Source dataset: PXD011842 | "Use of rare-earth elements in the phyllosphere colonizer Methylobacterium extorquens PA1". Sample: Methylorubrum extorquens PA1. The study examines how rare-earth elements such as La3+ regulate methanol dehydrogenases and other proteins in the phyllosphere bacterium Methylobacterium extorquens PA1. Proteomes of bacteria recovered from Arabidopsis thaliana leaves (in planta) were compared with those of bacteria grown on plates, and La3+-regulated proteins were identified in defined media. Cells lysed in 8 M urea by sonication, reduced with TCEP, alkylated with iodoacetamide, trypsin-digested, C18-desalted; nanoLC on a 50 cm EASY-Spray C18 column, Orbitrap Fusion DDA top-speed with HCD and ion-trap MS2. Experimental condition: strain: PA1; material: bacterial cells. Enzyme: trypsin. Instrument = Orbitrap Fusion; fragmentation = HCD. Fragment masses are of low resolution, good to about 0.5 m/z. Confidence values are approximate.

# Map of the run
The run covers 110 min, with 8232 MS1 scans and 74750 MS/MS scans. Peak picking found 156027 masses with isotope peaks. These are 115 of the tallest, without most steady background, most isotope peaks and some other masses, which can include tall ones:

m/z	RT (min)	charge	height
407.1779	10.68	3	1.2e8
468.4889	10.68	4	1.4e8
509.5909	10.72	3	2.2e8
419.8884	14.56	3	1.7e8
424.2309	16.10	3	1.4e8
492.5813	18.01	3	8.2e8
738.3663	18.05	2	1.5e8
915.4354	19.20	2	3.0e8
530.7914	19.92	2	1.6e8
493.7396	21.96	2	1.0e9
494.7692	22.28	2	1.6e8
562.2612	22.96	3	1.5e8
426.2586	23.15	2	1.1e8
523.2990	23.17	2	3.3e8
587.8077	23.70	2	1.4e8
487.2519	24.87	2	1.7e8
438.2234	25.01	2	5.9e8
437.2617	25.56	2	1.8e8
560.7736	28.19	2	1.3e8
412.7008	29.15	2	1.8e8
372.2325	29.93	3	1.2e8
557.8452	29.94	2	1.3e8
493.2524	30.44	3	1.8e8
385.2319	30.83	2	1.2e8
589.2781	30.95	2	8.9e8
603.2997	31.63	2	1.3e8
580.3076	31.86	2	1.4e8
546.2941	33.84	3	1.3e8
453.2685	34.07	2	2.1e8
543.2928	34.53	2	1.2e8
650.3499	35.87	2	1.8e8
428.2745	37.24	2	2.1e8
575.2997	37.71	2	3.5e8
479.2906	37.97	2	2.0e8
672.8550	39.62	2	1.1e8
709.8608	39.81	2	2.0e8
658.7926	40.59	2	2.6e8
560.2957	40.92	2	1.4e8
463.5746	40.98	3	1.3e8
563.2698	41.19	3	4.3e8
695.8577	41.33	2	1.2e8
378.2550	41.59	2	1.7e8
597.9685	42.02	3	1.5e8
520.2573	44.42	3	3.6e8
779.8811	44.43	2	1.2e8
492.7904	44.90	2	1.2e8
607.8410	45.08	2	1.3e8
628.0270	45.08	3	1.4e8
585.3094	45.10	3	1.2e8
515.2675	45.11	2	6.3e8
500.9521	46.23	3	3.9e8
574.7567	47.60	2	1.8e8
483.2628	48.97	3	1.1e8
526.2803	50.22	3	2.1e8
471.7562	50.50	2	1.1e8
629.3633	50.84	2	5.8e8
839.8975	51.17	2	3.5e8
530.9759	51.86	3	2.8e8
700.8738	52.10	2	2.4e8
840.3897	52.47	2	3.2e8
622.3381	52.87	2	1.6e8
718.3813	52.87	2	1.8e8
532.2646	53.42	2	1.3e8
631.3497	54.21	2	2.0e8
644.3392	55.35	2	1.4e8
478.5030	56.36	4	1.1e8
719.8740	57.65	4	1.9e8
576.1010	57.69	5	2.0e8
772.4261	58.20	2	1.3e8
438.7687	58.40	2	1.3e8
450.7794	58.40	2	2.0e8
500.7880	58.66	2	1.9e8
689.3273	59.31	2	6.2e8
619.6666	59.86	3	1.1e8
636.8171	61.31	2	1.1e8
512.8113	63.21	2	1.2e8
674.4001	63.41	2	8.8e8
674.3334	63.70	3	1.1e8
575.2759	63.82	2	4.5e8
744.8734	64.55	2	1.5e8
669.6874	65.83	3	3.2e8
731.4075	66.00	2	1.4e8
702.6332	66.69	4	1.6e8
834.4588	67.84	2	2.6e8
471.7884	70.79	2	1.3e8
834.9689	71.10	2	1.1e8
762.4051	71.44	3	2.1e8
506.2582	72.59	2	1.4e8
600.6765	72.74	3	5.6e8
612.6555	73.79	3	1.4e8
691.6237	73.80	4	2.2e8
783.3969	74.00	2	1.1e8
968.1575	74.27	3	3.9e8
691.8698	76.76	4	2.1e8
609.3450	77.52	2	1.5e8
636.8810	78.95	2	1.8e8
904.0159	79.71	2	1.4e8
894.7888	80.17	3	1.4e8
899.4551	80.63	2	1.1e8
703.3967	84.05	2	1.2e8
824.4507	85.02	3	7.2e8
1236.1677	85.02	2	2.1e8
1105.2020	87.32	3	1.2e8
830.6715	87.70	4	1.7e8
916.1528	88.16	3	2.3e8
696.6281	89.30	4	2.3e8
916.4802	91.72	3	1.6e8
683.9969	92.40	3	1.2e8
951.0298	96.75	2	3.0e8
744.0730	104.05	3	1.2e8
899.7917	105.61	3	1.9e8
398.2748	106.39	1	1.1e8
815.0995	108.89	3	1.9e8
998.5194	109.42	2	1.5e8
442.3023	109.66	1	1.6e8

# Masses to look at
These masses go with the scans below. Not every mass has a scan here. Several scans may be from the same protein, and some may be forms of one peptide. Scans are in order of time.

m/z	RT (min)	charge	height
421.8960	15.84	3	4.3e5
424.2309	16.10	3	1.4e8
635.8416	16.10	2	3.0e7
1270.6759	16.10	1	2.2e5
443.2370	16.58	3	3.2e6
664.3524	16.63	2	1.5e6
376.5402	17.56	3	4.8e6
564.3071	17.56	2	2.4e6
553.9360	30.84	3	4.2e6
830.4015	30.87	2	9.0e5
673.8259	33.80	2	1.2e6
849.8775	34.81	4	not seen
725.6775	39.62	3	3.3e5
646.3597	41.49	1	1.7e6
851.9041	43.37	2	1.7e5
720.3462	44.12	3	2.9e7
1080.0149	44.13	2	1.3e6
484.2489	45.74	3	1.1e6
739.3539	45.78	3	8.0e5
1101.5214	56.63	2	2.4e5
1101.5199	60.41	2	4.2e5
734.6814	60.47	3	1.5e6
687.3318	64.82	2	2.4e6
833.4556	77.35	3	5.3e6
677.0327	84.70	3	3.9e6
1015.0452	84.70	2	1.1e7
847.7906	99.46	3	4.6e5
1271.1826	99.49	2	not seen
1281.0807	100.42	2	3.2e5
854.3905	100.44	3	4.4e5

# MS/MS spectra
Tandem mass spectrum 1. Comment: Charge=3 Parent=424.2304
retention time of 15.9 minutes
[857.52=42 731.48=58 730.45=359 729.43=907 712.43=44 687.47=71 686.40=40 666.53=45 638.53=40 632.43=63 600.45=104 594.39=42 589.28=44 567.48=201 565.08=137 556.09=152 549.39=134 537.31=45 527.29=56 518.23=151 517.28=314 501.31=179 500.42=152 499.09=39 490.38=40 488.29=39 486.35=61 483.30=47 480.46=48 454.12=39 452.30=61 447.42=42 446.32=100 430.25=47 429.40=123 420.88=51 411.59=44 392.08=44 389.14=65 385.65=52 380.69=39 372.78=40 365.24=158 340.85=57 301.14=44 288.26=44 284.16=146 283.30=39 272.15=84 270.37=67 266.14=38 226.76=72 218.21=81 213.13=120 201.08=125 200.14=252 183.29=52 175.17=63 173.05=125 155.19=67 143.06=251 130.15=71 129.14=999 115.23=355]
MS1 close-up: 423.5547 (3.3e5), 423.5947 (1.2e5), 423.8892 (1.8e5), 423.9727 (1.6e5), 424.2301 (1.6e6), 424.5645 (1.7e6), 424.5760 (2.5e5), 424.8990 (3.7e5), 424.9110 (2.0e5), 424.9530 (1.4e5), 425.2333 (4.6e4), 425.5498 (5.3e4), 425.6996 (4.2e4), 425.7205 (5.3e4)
Rank 1: AAEAAKPDAGTLR [0.99]
From: Methanol oxidation protein MxaJ (mxaJ, A0A2N9AKP6, Methylorubrum extorquens)
Peak annotations: 175.17 is y1+, 288.26 is y2+, 446.32 is y4+, 517.28 is y5+, 632.43 is y6+, 729.43 is y7+, 365.24 is y7++, 857.52 is y8+, 429.40 is y8++, 500.42 is y10++, 565.08 is y11++, 600.45 is y12++, 143.06 is b2+, 272.15 is b3+, 712.43 is y7-NH3+, 115.23 is a2+, 730.45 is y7+ M+1

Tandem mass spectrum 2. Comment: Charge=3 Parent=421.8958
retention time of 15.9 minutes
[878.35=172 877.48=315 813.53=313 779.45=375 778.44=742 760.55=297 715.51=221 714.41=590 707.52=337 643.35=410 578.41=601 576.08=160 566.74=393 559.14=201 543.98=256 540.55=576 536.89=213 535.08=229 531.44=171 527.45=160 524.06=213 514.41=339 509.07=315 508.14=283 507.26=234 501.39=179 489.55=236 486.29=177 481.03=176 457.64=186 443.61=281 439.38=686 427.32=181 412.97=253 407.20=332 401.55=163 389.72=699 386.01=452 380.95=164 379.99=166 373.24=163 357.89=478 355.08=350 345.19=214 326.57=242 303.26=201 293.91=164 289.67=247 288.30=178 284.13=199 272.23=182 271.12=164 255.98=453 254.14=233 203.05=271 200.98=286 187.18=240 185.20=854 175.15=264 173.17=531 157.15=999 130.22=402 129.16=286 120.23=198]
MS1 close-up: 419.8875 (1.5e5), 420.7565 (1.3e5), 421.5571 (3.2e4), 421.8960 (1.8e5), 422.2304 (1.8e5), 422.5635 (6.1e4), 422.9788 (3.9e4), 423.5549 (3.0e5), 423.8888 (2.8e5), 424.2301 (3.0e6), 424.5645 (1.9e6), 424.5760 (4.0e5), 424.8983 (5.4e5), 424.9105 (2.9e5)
Rank 1: IATTVAEAM[+15.9949]GRK [0.99]
From: Methanol oxidation protein MxaJ (mxaJ, A0A2N9AKP6, Methylorubrum extorquens)
Peak annotations: 303.26 is y2+, 507.26 is y4+, 578.41 is y5+, 289.67 is y5++, 707.52 is y6+, 778.44 is y7+, 389.72 is y7++, 877.48 is y8+, 439.38 is y8++, 540.55 is y10++, 576.08 is y11++, 185.20 is b2+, 486.29 is b5+, 129.16 is y1-H2O+, 157.15 is a2+, 779.45 is y7+ M+1, 878.35 is y8+ M+1

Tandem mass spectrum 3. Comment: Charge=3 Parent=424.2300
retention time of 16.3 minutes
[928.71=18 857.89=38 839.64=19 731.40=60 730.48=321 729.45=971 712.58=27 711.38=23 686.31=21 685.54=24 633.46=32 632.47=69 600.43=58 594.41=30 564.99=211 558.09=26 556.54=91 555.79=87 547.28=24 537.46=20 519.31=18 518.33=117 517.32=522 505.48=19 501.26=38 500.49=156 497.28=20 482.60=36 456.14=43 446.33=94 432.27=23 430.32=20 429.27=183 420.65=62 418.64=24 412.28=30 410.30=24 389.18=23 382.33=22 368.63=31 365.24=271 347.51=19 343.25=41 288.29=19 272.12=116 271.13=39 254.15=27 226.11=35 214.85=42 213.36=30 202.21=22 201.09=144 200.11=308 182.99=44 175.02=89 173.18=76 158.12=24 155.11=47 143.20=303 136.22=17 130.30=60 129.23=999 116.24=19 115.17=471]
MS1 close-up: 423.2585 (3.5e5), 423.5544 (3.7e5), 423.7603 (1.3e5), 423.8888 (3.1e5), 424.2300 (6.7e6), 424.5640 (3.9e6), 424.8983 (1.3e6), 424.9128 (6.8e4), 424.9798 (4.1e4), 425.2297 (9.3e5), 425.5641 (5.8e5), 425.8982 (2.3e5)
Same precursor as scan 1 and at about the same time. Shared peaks include that scan's y4+, y5+, y6+, y7+, y7++, y10++, y11++ and y12++.
Rank 1: AAEAAKPDAGTLR [0.99]
From: Methanol oxidation protein MxaJ (mxaJ, A0A2N9AKP6, Methylorubrum extorquens)
Peak annotations: 175.02 is y1+, 288.29 is y2+, 389.18 is y3+, 446.33 is y4+, 517.32 is y5+, 632.47 is y6+, 729.45 is y7+, 365.24 is y7++, 928.71 is y9+, 500.49 is y10++, 564.99 is y11++, 600.43 is y12++, 143.20 is b2+, 272.12 is b3+, 343.25 is b4+, 158.12 is y1-NH3+, 555.79 is y11-H2O++, 254.15 is b3-H2O+, 115.17 is a2+, 429.27 is y8++ or y4-NH3+, 518.33 is y5+ M+1, 633.46 is y6+ M+1, 730.48 is y7+ M+1

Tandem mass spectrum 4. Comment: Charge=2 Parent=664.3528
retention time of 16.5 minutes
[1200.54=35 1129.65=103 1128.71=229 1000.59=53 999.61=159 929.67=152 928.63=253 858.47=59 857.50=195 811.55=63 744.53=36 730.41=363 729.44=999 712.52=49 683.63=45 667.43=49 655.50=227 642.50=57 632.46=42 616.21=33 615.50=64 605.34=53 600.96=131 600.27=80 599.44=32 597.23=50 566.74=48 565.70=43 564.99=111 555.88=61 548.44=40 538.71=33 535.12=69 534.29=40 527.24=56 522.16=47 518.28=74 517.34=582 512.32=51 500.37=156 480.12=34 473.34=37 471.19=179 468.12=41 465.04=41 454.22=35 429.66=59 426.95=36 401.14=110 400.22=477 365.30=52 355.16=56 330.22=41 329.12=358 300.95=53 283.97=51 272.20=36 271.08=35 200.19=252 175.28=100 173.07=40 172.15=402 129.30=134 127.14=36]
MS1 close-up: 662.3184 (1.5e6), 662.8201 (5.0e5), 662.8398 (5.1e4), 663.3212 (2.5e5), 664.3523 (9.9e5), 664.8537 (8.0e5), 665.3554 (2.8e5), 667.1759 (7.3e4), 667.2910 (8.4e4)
Relative to scan 1, the neutral mass is about 57.02 Da heavier. Shared peaks include that scan's y1+, y5+, y6+, y7+, y7++, y8+ and y11++. Shifted by that mass: scan 1's b2+ to 200.19, b3+ to 329.12.
Rank 1: [+57.0215]-AAEAAKPDAGTLR [0.90]
From: Methanol oxidation protein MxaJ (mxaJ, A0A2N9AKP6, Methylorubrum extorquens)
Peak annotations: 175.28 is y1+, 517.34 is y5+, 632.46 is y6+, 729.44 is y7+, 365.30 is y7++, 857.50 is y8+, 928.63 is y9+, 999.61 is y10+, 1128.71 is y11+, 564.99 is y11++, 129.30 is b1+, 200.19 is b2+, 329.12 is b3+, 400.22 is b4+, 471.19 is b5+, 599.44 is b6+, 811.55 is b8+, 172.15 is a2+, 500.37 is y5-NH3+ or y10++, 655.50 is parent-H2O++, 401.14 is b4+ M+1, 518.28 is y5+ M+1, 730.41 is y7+ M+1, 858.47 is y8+ M+1, 929.67 is y9+ M+1, 1000.59 is y10+ M+1, 1129.65 is y11+ M+1

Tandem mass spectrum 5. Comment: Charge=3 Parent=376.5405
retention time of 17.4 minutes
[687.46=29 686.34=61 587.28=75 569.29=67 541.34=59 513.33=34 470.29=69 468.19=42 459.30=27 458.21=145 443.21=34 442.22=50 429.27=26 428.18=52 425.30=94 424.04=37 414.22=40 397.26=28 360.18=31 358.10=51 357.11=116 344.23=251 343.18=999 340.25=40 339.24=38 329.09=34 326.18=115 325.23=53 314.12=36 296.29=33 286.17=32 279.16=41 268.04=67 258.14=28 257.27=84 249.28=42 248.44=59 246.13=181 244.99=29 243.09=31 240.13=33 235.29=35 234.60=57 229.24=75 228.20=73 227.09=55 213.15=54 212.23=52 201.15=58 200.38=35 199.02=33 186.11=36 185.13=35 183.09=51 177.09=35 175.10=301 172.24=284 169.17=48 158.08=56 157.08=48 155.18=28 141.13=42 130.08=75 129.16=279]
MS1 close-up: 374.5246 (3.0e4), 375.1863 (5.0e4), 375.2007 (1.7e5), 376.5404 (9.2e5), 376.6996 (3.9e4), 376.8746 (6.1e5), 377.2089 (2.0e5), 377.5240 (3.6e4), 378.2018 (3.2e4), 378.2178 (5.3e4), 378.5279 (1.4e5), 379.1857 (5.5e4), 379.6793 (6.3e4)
Rank 1: VKEALEDPAR [0.99]
From: Dihydrolipoyllysine-residue succinyltransferase component of 2-oxoglutarate dehydrogenase complex (odhB, A0AAX3WJI1, Methylorubrum extorquens)
Peak annotations: 175.10 is y1+, 246.13 is y2+, 343.18 is y3+, 172.24 is y3++, 458.21 is y4+, 587.28 is y5+, 228.20 is b2+, 357.11 is b3+, 428.18 is b4+, 541.34 is b5+, 326.18 is y3-NH3+, 459.30 is y4+ M+1

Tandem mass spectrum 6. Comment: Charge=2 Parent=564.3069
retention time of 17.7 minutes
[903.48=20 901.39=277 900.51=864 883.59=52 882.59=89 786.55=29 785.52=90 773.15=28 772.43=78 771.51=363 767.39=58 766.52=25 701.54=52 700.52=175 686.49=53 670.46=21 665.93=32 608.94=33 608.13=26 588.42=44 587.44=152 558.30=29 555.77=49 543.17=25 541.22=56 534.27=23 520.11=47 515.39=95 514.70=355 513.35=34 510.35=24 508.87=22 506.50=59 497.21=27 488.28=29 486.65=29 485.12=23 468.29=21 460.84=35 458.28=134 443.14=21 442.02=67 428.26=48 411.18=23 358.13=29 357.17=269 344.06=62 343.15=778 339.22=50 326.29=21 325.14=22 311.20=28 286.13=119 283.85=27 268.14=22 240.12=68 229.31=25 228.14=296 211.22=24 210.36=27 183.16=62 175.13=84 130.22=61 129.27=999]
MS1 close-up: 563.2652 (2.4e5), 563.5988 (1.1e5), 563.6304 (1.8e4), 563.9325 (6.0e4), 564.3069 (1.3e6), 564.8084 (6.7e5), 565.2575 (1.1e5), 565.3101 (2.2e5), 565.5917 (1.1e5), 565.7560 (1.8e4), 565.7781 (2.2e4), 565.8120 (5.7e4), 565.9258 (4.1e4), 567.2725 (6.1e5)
Same neutral mass as scan 5, at another charge and at about the same time. Recurring here: that scan's b2+, b3+, b4+, y1+, y3+, y4+ and y5+.
Rank 1: VKEALEDPAR [0.99]
From: Dihydrolipoyllysine-residue succinyltransferase component of 2-oxoglutarate dehydrogenase complex (odhB, A0AAX3WJI1, Methylorubrum extorquens)
Peak annotations: 175.13 is y1+, 343.15 is y3+, 458.28 is y4+, 587.44 is y5+, 700.52 is y6+, 771.51 is y7+, 900.51 is y8+, 514.70 is y9++, 228.14 is b2+, 357.17 is b3+, 428.26 is b4+, 670.46 is b6+, 785.52 is b7+, 882.59 is b8+, 339.22 is b3-H2O+, 411.18 is b4-NH3+, 767.39 is b7-H2O+, 358.13 is b3+ M+1, 588.42 is y5+ M+1, 701.54 is y6+ M+1, 772.43 is y7+ M+1, 786.55 is b7+ M+1, 901.39 is y8+ M+1

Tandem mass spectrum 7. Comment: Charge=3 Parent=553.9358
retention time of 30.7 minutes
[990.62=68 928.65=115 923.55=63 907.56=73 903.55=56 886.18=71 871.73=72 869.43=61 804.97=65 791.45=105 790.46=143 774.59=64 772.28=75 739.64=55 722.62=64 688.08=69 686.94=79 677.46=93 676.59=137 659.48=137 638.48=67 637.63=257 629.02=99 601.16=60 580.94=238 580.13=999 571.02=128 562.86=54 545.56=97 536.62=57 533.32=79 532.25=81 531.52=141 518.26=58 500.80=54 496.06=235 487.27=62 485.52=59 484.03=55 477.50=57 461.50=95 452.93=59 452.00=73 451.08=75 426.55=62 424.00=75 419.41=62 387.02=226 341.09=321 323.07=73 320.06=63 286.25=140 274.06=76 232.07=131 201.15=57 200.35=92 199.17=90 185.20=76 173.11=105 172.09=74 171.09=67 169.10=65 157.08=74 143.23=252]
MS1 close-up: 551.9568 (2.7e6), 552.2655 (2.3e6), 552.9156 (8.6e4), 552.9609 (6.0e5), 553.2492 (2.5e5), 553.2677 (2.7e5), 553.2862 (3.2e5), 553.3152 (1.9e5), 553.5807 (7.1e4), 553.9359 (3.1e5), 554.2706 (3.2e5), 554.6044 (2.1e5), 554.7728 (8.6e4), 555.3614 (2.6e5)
Rank 1: ESGIDPASLNGSGKDGR [0.99]
From: Dihydrolipoyllysine-residue succinyltransferase component of 2-oxoglutarate dehydrogenase complex (odhB, A0AAX3WJI1, Methylorubrum extorquens)
Peak annotations: 232.07 is y2+, 532.25 is y5+, 790.46 is y8+, 903.55 is y9+, 990.62 is y10+, 496.06 is y10++, 531.52 is y11++, 580.13 is y12++, 637.63 is y13++, 722.62 is y15++, 274.06 is b3+, 157.08 is y1-H2O+, 199.17 is b2-H2O+, 387.02 is b4+ or y12+++

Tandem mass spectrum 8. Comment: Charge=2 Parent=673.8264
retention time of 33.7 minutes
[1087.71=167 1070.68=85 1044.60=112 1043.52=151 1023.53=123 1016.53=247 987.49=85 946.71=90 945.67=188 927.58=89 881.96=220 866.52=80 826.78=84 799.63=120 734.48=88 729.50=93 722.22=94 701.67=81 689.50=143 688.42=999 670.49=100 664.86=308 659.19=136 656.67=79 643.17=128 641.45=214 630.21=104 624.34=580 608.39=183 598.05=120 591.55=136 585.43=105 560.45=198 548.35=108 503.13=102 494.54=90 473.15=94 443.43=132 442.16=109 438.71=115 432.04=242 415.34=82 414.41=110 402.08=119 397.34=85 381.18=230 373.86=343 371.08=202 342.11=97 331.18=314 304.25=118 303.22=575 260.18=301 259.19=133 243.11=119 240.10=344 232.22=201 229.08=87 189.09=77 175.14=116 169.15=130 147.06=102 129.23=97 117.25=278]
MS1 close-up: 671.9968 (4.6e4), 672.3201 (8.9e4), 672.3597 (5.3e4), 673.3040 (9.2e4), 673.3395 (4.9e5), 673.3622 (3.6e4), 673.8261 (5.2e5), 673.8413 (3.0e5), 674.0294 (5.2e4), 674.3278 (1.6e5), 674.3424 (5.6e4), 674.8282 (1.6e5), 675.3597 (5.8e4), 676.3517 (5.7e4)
Rank 1: VC[+57.0215]AAEQPPLSM[+15.9949]K [0.99]
From: Methanol oxidation protein MxaJ (mxaJ, A0A2N9AKP6, Methylorubrum extorquens)
Peak annotations: 147.06 is y1+, 381.18 is y3+, 688.42 is y6+, 1016.53 is y9+, 1087.71 is y10+, 624.34 is y11++, 260.18 is b2+, 331.18 is b3+, 402.08 is b4+, 659.19 is b6+, 129.23 is y1-H2O+, 232.22 is a2+, 303.22 is a3+, 664.86 is parent-H2O++, 689.50 is y6+ M+1

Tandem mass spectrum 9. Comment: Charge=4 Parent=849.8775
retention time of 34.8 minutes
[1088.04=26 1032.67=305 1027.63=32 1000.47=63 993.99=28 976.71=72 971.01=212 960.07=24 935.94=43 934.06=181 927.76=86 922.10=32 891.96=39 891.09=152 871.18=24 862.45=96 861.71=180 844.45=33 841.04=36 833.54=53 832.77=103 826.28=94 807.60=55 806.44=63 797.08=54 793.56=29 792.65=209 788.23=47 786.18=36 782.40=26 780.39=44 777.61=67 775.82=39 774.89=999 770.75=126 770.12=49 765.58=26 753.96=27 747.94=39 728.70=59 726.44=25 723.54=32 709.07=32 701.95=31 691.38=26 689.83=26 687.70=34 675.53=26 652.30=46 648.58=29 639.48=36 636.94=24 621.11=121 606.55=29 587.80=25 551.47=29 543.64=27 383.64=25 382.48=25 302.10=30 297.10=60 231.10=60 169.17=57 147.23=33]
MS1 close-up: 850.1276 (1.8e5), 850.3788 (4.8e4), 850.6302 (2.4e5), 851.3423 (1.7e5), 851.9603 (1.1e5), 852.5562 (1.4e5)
Rank 1: DDAPAQESSASYGSHGDAPPTDGRPADDSGPAVAK [0.90]
From: Dihydrolipoyllysine-residue succinyltransferase component of 2-oxoglutarate dehydrogenase complex (odhB, A0AAX3WJI1, Methylorubrum extorquens)
Peak annotations: 147.23 is y1+, 621.11 is y13++, 826.28 is y17++, 861.71 is y18++, 1088.04 is y23++, 832.77 is y26+++, 891.09 is y28+++, 934.06 is y29+++, 1032.67 is y32+++, 231.10 is b2+, 302.10 is b3+, 971.01 is b20++, 927.76 is y29-H2O+++

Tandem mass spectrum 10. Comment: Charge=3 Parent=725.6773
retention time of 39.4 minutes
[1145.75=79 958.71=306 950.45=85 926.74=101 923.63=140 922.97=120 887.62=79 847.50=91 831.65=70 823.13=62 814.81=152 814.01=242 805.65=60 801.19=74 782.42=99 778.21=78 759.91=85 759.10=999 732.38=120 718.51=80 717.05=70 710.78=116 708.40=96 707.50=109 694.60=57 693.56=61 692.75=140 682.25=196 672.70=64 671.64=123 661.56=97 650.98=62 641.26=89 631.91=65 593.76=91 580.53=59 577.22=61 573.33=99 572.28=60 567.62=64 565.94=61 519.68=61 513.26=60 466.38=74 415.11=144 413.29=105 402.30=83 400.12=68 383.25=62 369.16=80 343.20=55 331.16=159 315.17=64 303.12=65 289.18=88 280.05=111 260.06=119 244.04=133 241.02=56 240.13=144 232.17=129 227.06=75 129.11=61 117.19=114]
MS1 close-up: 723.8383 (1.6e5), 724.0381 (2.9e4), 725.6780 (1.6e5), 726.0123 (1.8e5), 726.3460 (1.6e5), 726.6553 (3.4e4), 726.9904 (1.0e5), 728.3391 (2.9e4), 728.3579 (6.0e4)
Against scan 8, the neutral mass is about 828.37 Da heavier. Shared peaks include that scan's b2+, b3+ and b4+.
Rank 1: VC[+57.0215]AAEQPPLSM[+15.9949]KDGSGLENR [0.99]
From: Methanol oxidation protein MxaJ (mxaJ, A0A2N9AKP6, Methylorubrum extorquens)
Peak annotations: 289.18 is y2+, 732.38 is y7+, 847.50 is y8+, 710.78 is y13++, 759.10 is y14++, 887.62 is y16++, 922.97 is y17++, 958.71 is y18++, 692.75 is y19+++, 260.06 is b2+, 331.16 is b3+, 402.30 is b4+, 400.12 is y3-H2O+, 641.26 is b6-H2O+, 232.17 is a2+, 303.12 is a3+, 814.01 is b16-H2O++ or y15-H2O++

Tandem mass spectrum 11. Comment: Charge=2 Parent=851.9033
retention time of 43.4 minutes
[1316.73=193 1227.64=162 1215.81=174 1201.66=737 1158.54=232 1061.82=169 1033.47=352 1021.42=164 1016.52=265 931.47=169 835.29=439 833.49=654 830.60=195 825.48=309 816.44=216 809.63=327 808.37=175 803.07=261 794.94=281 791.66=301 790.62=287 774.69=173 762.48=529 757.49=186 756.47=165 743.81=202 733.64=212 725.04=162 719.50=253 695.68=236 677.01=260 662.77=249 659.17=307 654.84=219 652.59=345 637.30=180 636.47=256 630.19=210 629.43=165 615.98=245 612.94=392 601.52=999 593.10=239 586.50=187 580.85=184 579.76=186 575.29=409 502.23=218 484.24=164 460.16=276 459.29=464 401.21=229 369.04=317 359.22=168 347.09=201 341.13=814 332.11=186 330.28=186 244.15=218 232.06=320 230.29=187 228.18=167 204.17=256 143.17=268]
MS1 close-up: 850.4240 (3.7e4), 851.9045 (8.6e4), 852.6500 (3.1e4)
Compared with scan 7, the neutral mass is about 43.01 Da heavier. Shared peaks include that scan's y2+. Moved by the same mass, divided by the ion's charge: scan 7's y5+ to 575.29, y8+ to 833.49, y10+ to 1033.47, y12++ to 601.52, y13++ to 659.17.
Rank 1: ESGIDPASLNGSGK[+43.0058]DGR [0.85]; or anything else [0.15]
From: Dihydrolipoyllysine-residue succinyltransferase component of 2-oxoglutarate dehydrogenase complex (odhB, A0AAX3WJI1, Methylorubrum extorquens)
Peak annotations: 232.06 is y2+, 347.09 is y3+, 575.29 is y5+, 719.50 is y7+, 833.49 is y8+, 1033.47 is y10+, 1201.66 is y12+, 601.52 is y12++, 1316.73 is y13+, 659.17 is y13++, 743.81 is y15++, 502.23 is b5+, 757.49 is b8+, 816.44 is y8-NH3+, 1016.52 is y10-NH3+, 369.04 is b4-H2O+, 484.24 is b5-H2O+, 359.22 is a4+

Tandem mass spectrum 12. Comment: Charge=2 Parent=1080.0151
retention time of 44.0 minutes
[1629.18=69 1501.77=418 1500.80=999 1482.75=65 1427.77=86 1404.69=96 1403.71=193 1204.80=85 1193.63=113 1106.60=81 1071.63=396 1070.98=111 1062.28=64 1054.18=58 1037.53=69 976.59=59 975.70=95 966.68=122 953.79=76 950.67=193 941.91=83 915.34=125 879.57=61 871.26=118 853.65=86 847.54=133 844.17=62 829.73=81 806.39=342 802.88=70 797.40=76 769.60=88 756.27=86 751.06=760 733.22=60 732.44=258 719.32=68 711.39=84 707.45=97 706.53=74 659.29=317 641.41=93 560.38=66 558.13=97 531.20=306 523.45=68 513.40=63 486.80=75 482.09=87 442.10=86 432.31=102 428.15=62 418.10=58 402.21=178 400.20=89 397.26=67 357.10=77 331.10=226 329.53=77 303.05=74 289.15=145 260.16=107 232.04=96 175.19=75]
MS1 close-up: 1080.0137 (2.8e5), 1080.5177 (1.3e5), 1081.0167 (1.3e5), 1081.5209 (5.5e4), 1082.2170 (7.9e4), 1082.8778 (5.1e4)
Relative to scan 10, this peptide measures about 15.99 Da lighter. Shared peaks include scan 10's b2+, b3+, b4+, y2+, y7+ and y8+. Moved by the same mass, divided by the ion's charge: that scan's y14++ to 751.06, y16++ to 879.57, y18++ to 950.67.
Rank 1: VC[+57.0215]AAEQPPLSMKDGSGLENR [0.99]
From: Methanol oxidation protein MxaJ (mxaJ, A0A2N9AKP6, Methylorubrum extorquens)
Peak annotations: 175.19 is y1+, 289.15 is y2+, 418.10 is y3+, 732.44 is y7+, 847.54 is y8+, 975.70 is y9+, 1106.60 is y10+, 1193.63 is y11+, 1403.71 is y13+, 1500.80 is y14+, 751.06 is y14++, 879.57 is y16++, 950.67 is y18++, 260.16 is b2+, 331.10 is b3+, 402.21 is b4+, 531.20 is b5+, 659.29 is b6+, 756.27 is b7+, 966.68 is b9+, 1427.77 is b13+, 400.20 is y3-H2O+, 1482.75 is y14-H2O+, 641.41 is b6-H2O+, 232.04 is a2+, 303.05 is a3+, 1070.98 is parent-H2O++, 976.59 is y9+ M+1, 1404.69 is y13+ M+1, 1501.77 is y14+ M+1

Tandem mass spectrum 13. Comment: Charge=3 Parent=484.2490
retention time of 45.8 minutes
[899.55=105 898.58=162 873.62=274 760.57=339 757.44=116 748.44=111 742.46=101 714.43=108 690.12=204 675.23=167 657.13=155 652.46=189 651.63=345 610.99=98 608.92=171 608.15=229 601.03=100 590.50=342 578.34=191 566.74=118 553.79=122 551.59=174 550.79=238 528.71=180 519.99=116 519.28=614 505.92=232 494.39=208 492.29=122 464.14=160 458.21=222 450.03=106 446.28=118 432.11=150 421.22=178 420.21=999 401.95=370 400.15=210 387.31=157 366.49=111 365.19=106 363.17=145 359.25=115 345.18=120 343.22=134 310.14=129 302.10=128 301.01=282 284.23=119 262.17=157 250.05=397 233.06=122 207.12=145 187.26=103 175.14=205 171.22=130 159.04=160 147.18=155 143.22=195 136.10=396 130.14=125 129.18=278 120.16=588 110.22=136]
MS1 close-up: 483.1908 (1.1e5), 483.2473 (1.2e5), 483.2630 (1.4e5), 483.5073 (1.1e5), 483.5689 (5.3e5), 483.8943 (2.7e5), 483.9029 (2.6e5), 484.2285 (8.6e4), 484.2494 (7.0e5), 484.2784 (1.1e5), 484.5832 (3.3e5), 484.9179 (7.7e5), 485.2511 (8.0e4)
Rank 1: NYYHIGIAVGTDK [0.99]
From: Dihydrolipoyllysine-residue succinyltransferase component of 2-oxoglutarate dehydrogenase complex (odhB, A0AAX3WJI1, Methylorubrum extorquens)
Peak annotations: 147.18 is y1+, 262.17 is y2+, 363.17 is y3+, 420.21 is y4+, 519.28 is y5+, 590.50 is y6+, 760.57 is y8+, 873.62 is y9+, 505.92 is y10++, 578.34 is b4+, 748.44 is b6+, 129.18 is y1-H2O+, 250.05 is a2+, 110.22 is imm. H, 136.10 is imm. Y, 421.22 is y4+ M+1

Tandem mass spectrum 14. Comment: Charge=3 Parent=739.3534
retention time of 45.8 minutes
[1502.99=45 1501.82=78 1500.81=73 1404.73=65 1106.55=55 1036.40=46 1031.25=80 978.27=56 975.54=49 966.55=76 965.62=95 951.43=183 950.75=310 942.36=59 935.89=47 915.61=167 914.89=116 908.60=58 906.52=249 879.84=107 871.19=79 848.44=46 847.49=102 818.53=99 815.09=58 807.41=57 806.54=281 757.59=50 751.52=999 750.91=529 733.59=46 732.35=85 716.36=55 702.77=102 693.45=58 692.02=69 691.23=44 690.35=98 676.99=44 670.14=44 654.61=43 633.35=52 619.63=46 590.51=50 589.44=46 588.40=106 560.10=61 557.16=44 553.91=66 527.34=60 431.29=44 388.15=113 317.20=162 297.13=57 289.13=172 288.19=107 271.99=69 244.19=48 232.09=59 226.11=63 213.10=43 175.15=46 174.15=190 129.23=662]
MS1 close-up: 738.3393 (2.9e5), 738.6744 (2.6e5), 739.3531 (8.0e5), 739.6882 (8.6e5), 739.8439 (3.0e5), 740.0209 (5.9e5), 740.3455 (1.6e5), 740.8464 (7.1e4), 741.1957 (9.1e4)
Against scan 12, the neutral mass is about 57.02 Da heavier. Recurring here: scan 12's y7+, y8+, y9+, y10+, y14+, y14++, y16++ and y18++. Moved by the same mass: scan 12's b2+ to 317.20, b3+ to 388.15, b6+ to 716.36.
Rank 1: [+57.0215]-VC[+57.0215]AAEQPPLSMKDGSGLENR [0.80]; or anything else [0.20]
From: Methanol oxidation protein MxaJ (mxaJ, A0A2N9AKP6, Methylorubrum extorquens), if the peptide is right
Peak annotations: 289.13 is y2+, 732.35 is y7+, 847.49 is y8+, 975.54 is y9+, 1106.55 is y10+, 553.91 is y10++, 702.77 is y13++, 1500.81 is y14+, 750.91 is y14++, 879.84 is y16++, 914.89 is y17++, 950.75 is y18++, 317.20 is b2+, 388.15 is b3+, 716.36 is b6+, 693.45 is y13-H2O++, 129.23 is a1+, 431.29 is a4+, 588.40 is y5+ or b5+, 848.44 is y8+ M+1, 1501.82 is y14+ M+1

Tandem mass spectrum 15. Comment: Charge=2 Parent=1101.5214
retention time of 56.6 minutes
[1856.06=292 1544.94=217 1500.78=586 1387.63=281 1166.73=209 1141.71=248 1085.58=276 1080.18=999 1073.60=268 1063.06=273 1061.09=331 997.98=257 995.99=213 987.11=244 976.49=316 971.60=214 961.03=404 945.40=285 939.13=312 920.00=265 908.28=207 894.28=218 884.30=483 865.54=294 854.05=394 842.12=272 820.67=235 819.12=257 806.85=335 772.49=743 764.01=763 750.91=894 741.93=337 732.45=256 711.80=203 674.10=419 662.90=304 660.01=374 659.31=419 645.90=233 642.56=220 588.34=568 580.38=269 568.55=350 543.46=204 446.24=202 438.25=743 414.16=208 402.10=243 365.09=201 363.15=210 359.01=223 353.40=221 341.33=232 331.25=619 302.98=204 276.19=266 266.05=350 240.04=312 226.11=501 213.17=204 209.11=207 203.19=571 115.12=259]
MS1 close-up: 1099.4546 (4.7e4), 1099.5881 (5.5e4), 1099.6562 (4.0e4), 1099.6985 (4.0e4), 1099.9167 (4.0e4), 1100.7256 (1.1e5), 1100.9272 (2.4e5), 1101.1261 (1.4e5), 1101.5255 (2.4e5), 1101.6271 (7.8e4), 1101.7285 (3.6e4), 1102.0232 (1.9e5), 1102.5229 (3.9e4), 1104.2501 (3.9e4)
Rank 1: none found

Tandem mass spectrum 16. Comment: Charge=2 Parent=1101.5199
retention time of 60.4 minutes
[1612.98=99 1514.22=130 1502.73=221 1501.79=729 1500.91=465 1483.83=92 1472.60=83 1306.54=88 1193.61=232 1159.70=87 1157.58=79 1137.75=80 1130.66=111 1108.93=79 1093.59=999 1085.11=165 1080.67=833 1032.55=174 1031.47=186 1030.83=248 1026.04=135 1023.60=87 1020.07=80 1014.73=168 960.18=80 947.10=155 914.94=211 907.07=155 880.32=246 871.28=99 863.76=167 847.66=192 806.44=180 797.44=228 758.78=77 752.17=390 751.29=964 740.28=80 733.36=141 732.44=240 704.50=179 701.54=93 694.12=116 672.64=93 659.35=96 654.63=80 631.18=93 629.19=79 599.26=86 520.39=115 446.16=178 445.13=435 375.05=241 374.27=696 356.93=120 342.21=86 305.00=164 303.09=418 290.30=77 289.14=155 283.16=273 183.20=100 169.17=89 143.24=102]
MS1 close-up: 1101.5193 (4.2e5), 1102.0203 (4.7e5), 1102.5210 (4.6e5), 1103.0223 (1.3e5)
Relative to scan 12, this peptide measures about 43.01 Da heavier. The peaks in common include that scan's y2+, y7+, y8+, y11+, y14+ and y14++. Moved by the same mass: scan 12's b2+ to 303.09, b3+ to 374.27, b4+ to 445.13.
Rank 1: [+43.0058]-VC[+57.0215]AAEQPPLSMKDGSGLENR [0.90]
From: Methanol oxidation protein MxaJ (mxaJ, A0A2N9AKP6, Methylorubrum extorquens)
Peak annotations: 289.14 is y2+, 732.44 is y7+, 847.66 is y8+, 1193.61 is y11+, 1306.54 is y12+, 1500.91 is y14+, 751.29 is y14++, 914.94 is y17++, 1030.83 is y19++, 143.24 is b1+, 303.09 is b2+, 374.27 is b3+, 445.13 is b4+, 1014.73 is b19++, 1483.83 is y14-NH3+, 446.16 is b4+ M+1, 733.36 is y7+ M+1

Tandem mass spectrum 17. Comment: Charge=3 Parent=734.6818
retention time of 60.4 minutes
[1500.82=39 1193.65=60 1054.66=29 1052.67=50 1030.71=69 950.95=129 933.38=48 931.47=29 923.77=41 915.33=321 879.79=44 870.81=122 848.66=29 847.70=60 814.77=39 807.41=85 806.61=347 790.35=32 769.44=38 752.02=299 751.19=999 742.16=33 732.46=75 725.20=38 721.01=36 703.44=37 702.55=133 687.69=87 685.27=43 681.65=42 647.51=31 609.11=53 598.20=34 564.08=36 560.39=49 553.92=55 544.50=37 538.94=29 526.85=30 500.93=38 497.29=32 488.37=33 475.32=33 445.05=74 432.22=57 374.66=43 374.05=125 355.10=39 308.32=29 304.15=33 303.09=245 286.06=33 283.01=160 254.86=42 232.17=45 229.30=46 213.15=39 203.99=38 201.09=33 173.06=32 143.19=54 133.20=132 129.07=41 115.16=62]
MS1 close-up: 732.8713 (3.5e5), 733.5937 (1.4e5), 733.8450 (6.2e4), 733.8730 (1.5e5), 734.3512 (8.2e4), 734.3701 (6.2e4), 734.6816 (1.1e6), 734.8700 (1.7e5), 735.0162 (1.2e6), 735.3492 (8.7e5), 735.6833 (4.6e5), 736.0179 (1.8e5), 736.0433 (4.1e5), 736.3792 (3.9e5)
Same neutral mass as scan 16, at another charge and at about the same time. Shared peaks include that scan's b2+, b3+, y7+, y11+, y14+, y14++, y17++ and y19++.
Rank 1: [+43.0058]-VC[+57.0215]AAEQPPLSMKDGSGLENR [0.85]; or anything else [0.15]
From: Methanol oxidation protein MxaJ (mxaJ, A0A2N9AKP6, Methylorubrum extorquens)
Peak annotations: 732.46 is y7+, 488.37 is y9++, 553.92 is y10++, 1193.65 is y11+, 1500.82 is y14+, 751.19 is y14++, 879.79 is y16++, 915.33 is y17++, 950.95 is y18++, 1030.71 is y19++, 687.69 is y19+++, 143.19 is b1+, 303.09 is b2+, 374.05 is b3+, 870.81 is y16-H2O++, 685.27 is b6-NH3+, 115.16 is a1+, 702.55 is y13++ or b6+

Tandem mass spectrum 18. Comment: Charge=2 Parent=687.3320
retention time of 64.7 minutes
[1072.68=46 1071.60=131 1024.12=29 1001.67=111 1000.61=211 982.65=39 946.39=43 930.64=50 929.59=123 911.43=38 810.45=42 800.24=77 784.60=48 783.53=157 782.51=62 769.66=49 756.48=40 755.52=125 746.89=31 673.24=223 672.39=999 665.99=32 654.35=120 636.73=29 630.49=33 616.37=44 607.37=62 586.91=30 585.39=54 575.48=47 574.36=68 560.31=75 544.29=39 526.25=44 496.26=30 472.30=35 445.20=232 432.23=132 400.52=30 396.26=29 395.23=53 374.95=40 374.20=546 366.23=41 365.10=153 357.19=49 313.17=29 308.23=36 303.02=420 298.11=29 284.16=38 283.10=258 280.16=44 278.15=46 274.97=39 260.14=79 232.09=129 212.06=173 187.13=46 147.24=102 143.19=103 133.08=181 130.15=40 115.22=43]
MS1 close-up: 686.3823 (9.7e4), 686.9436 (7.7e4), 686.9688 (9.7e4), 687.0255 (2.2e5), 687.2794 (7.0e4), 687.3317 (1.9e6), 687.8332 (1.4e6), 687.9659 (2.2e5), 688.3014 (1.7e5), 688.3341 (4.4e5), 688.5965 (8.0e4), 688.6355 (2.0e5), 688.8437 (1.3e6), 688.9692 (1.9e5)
Compared with scan 17, the neutral mass is about 828.37 Da lighter. The peaks in common include that scan's b1+, b2+ and b3+. Moved by the same mass, divided by the ion's charge: that scan's y11+ to 365.10 (y3+ here), y14+ to 672.39 (y6+ here), y19++ to 616.37 (y11++ here).
Rank 1: [+43.0058]-VC[+57.0215]AAEQPPLSMK [0.90]
From: Methanol oxidation protein MxaJ (mxaJ, A0A2N9AKP6, Methylorubrum extorquens)
Peak annotations: 147.24 is y1+, 278.15 is y2+, 365.10 is y3+, 672.39 is y6+, 929.59 is y8+, 1000.61 is y9+, 1071.60 is y10+, 616.37 is y11++, 143.19 is b1+, 303.02 is b2+, 374.20 is b3+, 445.20 is b4+, 574.36 is b5+, 130.15 is y1-NH3+, 260.14 is y2-H2O+, 654.35 is y6-H2O+, 783.53 is y7-NH3+, 911.43 is y8-H2O+, 982.65 is y9-H2O+, 115.22 is a1+, 366.23 is y3+ M+1, 673.24 is y6+ M+1, 784.60 is y7-NH3+ M+1, 930.64 is y8+ M+1, 1001.67 is y9+ M+1, 1072.68 is y10+ M+1

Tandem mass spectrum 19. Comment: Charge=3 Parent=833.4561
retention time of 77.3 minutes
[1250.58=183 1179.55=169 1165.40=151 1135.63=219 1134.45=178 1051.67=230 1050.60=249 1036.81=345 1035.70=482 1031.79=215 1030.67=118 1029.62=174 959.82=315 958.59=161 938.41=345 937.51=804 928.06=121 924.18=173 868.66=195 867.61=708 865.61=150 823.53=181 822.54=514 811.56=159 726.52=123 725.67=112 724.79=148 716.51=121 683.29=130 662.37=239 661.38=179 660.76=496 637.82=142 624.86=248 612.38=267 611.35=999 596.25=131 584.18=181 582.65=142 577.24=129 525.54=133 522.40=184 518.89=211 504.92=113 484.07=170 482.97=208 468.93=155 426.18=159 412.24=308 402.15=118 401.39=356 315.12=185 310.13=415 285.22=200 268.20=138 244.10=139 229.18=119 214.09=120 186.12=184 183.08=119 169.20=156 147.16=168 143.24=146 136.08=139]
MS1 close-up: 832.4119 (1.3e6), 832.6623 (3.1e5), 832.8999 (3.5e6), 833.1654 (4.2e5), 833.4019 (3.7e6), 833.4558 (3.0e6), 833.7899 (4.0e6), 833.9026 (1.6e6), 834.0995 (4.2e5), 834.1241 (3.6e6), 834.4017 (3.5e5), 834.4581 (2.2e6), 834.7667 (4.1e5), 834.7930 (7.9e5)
Rank 1: AVIGALKDVPAVNAEIDGQDLVYK [0.99]
From: Dihydrolipoyllysine-residue succinyltransferase component of 2-oxoglutarate dehydrogenase complex (odhB, A0AAX3WJI1, Methylorubrum extorquens)
Peak annotations: 147.16 is y1+, 310.13 is y2+, 522.40 is y4+, 822.54 is y7+, 937.51 is y8+, 1050.60 is y9+, 1179.55 is y10+, 1250.58 is y11+, 412.24 is b5+, 482.97 is b10++, 1035.70 is b11+, 624.86 is b13++, 660.76 is b14++, 867.61 is b9+ or b18++, 136.08 is imm. Y, 823.53 is y7+ M+1, 938.41 is y8+ M+1, 1036.81 is b11+ M+1

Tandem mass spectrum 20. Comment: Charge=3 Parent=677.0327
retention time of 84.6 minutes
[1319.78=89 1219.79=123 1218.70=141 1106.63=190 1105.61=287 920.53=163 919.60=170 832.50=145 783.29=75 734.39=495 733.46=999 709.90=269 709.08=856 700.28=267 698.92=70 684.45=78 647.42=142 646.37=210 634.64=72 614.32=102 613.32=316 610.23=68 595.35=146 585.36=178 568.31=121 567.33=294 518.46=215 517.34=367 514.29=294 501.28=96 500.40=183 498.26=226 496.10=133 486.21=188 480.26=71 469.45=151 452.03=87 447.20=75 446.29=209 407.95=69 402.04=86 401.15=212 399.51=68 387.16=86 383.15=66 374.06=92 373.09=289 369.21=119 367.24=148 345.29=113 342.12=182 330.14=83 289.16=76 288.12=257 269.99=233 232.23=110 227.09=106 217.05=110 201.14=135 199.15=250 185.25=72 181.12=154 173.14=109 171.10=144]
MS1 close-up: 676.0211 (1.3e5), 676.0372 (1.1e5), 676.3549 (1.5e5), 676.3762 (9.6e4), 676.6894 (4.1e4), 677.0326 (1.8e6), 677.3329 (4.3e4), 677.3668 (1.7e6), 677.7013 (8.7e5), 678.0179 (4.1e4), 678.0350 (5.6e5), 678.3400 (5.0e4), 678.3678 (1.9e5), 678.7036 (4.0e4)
Rank 1: ATDILVPTLGESVSEATIGR [0.99]
From: Dihydrolipoyllysine-residue succinyltransferase component of 2-oxoglutarate dehydrogenase complex (odhB, A0AAX3WJI1, Methylorubrum extorquens)
Peak annotations: 232.23 is y2+, 345.29 is y3+, 446.29 is y4+, 517.34 is y5+, 646.37 is y6+, 733.46 is y7+, 367.24 is y7++, 832.50 is y8+, 919.60 is y9+, 1105.61 is y11+, 1218.70 is y12+, 610.23 is y12++, 1319.78 is y13+, 709.08 is y14++, 173.14 is b2+, 288.12 is b3+, 401.15 is b4+, 514.29 is b5+, 613.32 is b6+, 383.15 is b4-H2O+, 595.35 is b6-H2O+, 585.36 is a6+, 447.20 is y4+ M+1, 614.32 is b6+ M+1, 734.39 is y7+ M+1, 1106.63 is y11+ M+1, 1219.79 is y12+ M+1

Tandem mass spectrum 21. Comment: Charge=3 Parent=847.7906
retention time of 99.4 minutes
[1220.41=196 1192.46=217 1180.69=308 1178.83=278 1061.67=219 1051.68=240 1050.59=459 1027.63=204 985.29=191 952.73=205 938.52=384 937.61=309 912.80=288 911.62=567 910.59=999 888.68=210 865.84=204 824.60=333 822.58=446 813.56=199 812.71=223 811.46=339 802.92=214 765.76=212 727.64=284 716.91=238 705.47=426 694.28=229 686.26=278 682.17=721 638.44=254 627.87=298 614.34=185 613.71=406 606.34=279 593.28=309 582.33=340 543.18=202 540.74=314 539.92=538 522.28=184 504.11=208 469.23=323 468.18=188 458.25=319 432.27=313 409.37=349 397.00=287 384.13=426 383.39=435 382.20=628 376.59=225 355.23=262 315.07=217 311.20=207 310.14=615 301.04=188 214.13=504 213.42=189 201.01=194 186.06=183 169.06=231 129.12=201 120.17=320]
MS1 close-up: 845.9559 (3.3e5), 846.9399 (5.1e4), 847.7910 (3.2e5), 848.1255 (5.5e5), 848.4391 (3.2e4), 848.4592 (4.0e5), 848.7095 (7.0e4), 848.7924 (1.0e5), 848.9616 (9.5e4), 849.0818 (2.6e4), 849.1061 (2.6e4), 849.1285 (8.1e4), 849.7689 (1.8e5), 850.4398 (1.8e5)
Compared with scan 19, the neutral mass is about 43.00 Da heavier. Shared peaks include that scan's y2+, y4+, y7+, y8+ and y9+. Shifted by that mass, divided by the ion's charge: scan 19's b14++ to 682.17.
Rank 1: [+43.0058]-AVIGALKDVPAVNAEIDGQDLVYK [0.80]; or anything else [0.20]
From: Dihydrolipoyllysine-residue succinyltransferase component of 2-oxoglutarate dehydrogenase complex (odhB, A0AAX3WJI1, Methylorubrum extorquens), if the peptide is right
Peak annotations: 310.14 is y2+, 409.37 is y3+, 522.28 is y4+, 822.58 is y7+, 937.61 is y8+, 469.23 is y8++, 1050.59 is y9+, 865.84 is y16++, 214.13 is b2+, 384.13 is b4+, 811.46 is b8+, 910.59 is b9+, 539.92 is b11++, 682.17 is b14++, 802.92 is b16++, 129.12 is y1-H2O+, 1061.67 is b11-NH3+, 186.06 is a2+, 911.62 is b9+ M+1, 1051.68 is y9+ M+1

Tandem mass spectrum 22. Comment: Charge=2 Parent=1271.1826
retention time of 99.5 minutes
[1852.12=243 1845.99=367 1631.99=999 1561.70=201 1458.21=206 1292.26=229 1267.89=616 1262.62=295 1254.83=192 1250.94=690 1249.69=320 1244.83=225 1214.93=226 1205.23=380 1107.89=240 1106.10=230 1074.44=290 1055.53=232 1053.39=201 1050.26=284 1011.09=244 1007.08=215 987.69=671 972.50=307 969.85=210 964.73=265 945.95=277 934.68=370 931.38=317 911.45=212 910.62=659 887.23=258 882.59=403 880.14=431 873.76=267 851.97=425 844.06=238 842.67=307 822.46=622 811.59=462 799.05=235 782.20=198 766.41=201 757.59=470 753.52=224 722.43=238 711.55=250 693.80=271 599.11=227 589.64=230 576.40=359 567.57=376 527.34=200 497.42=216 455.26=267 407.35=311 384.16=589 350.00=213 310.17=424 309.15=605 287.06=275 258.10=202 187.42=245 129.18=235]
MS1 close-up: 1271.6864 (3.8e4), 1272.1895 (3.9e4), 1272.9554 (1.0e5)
Compared with scan 19, the neutral mass is about 43.00 Da heavier. Recurring here: scan 19's y7+ and y11+. Shifted by that mass: that scan's b5+ to 455.26.
Rank 1: [+43.0058]-AVIGALKDVPAVNAEIDGQDLVYK [0.75]; or anything else [0.25]
From: Dihydrolipoyllysine-residue succinyltransferase component of 2-oxoglutarate dehydrogenase complex (odhB, A0AAX3WJI1, Methylorubrum extorquens), if the peptide is right
Peak annotations: 822.46 is y7+, 1250.94 is y11+, 1631.99 is y15+, 1845.99 is y17+, 987.69 is y18++, 384.16 is b4+, 455.26 is b5+, 811.59 is b8+, 910.62 is b9+, 589.64 is b12++, 129.18 is y1-H2O+, 309.15 is b3-H2O+, 882.59 is a9+, 911.45 is b9+ M+1

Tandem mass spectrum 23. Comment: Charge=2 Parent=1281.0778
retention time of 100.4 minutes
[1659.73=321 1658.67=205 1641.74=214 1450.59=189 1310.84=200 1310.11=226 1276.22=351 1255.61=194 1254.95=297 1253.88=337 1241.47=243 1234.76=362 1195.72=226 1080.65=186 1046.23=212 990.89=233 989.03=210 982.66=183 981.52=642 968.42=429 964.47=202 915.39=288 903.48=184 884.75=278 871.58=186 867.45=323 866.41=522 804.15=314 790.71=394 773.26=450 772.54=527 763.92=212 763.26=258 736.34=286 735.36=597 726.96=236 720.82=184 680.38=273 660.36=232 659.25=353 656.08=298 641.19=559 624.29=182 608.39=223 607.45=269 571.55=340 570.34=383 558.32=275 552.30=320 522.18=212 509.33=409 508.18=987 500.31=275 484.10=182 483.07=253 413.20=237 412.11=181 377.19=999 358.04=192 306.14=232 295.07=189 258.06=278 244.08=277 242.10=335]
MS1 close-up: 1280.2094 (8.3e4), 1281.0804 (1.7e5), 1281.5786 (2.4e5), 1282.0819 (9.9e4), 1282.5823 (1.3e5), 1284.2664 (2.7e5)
Rank 1: SAQETAAMLTTFNDVDMGAVMAMR [0.99]
From: Dihydrolipoyllysine-residue succinyltransferase component of 2-oxoglutarate dehydrogenase complex (odhB, A0AAX3WJI1, Methylorubrum extorquens)
Peak annotations: 306.14 is y2+, 377.19 is y3+, 508.18 is y4+, 607.45 is y5+, 735.36 is y7+, 866.41 is y8+, 981.52 is y9+, 1080.65 is y10+, 1195.72 is y11+, 1658.67 is y15+, 659.25 is b7+, 903.48 is b9+, 964.47 is y9-NH3+, 1641.74 is y15-NH3+, 500.31 is b5-NH3+, 570.34 is b6-H2O+, 773.26 is b8-NH3+, 509.33 is y4+ M+1, 736.34 is y7+ M+1, 867.45 is y8+ M+1, 982.66 is y9+ M+1

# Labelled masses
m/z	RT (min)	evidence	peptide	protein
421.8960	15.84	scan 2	IATTVAEAM[+15.9949]GRK	mxaJ
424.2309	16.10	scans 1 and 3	AAEAAKPDAGTLR	mxaJ
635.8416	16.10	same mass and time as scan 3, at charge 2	AAEAAKPDAGTLR	mxaJ
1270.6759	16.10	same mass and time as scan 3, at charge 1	AAEAAKPDAGTLR	mxaJ
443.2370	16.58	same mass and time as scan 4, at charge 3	[+57.0215]-AAEAAKPDAGTLR	mxaJ
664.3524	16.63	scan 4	[+57.0215]-AAEAAKPDAGTLR	mxaJ
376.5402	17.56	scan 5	VKEALEDPAR	odhB
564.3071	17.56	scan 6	VKEALEDPAR	odhB
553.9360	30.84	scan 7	ESGIDPASLNGSGKDGR	odhB
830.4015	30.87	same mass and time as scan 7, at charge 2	ESGIDPASLNGSGKDGR	odhB
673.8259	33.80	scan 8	VC[+57.0215]AAEQPPLSM[+15.9949]K	mxaJ
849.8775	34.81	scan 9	DDAPAQESSASYGSHGDAPPTDGRPADDSGPAVAK	odhB
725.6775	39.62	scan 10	VC[+57.0215]AAEQPPLSM[+15.9949]KDGSGLENR	mxaJ
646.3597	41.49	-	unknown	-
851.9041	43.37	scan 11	ESGIDPASLNGSGK[+43.0058]DGR	odhB
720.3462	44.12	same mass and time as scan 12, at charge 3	VC[+57.0215]AAEQPPLSMKDGSGLENR	mxaJ
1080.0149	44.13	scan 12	VC[+57.0215]AAEQPPLSMKDGSGLENR	mxaJ
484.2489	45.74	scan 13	NYYHIGIAVGTDK	odhB
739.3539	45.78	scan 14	[+57.0215]-VC[+57.0215]AAEQPPLSMKDGSGLENR (uncertain)	mxaJ, if the peptide is right
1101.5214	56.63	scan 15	unknown	-
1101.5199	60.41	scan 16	[+43.0058]-VC[+57.0215]AAEQPPLSMKDGSGLENR	mxaJ
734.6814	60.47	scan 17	[+43.0058]-VC[+57.0215]AAEQPPLSMKDGSGLENR	mxaJ
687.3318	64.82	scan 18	[+43.0058]-VC[+57.0215]AAEQPPLSMK	mxaJ
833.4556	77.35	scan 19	AVIGALKDVPAVNAEIDGQDLVYK	odhB
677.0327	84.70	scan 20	ATDILVPTLGESVSEATIGR	odhB
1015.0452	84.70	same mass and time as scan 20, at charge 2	ATDILVPTLGESVSEATIGR	odhB
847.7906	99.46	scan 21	[+43.0058]-AVIGALKDVPAVNAEIDGQDLVYK (uncertain)	odhB, if the peptide is right
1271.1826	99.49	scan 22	[+43.0058]-AVIGALKDVPAVNAEIDGQDLVYK (uncertain)	odhB, if the peptide is right
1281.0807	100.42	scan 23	SAQETAAMLTTFNDVDMGAVMAMR	odhB
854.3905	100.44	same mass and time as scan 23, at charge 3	SAQETAAMLTTFNDVDMGAVMAMR	odhB

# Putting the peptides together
- Scans 1, 2, 3, 4, 8, 10, 12, 16, 17 and 18: 4 peptides of Methanol oxidation protein MxaJ (mxaJ, A0A2N9AKP6, Methylorubrum extorquens). These scans cover residues 42-86 of its 300 residues. Scan 14 may belong here too.
- Scans 5, 6, 7, 9, 11, 13, 19, 20 and 23: 7 peptides of Dihydrolipoyllysine-residue succinyltransferase component of 2-oxoglutarate dehydrogenase complex (odhB, A0AAX3WJI1, Methylorubrum extorquens). These scans cover residues 2-21, 116-150, 154-170, 231-254, 278-314 and 428-437 of its 442 residues. Scans 21 and 22 may belong here too.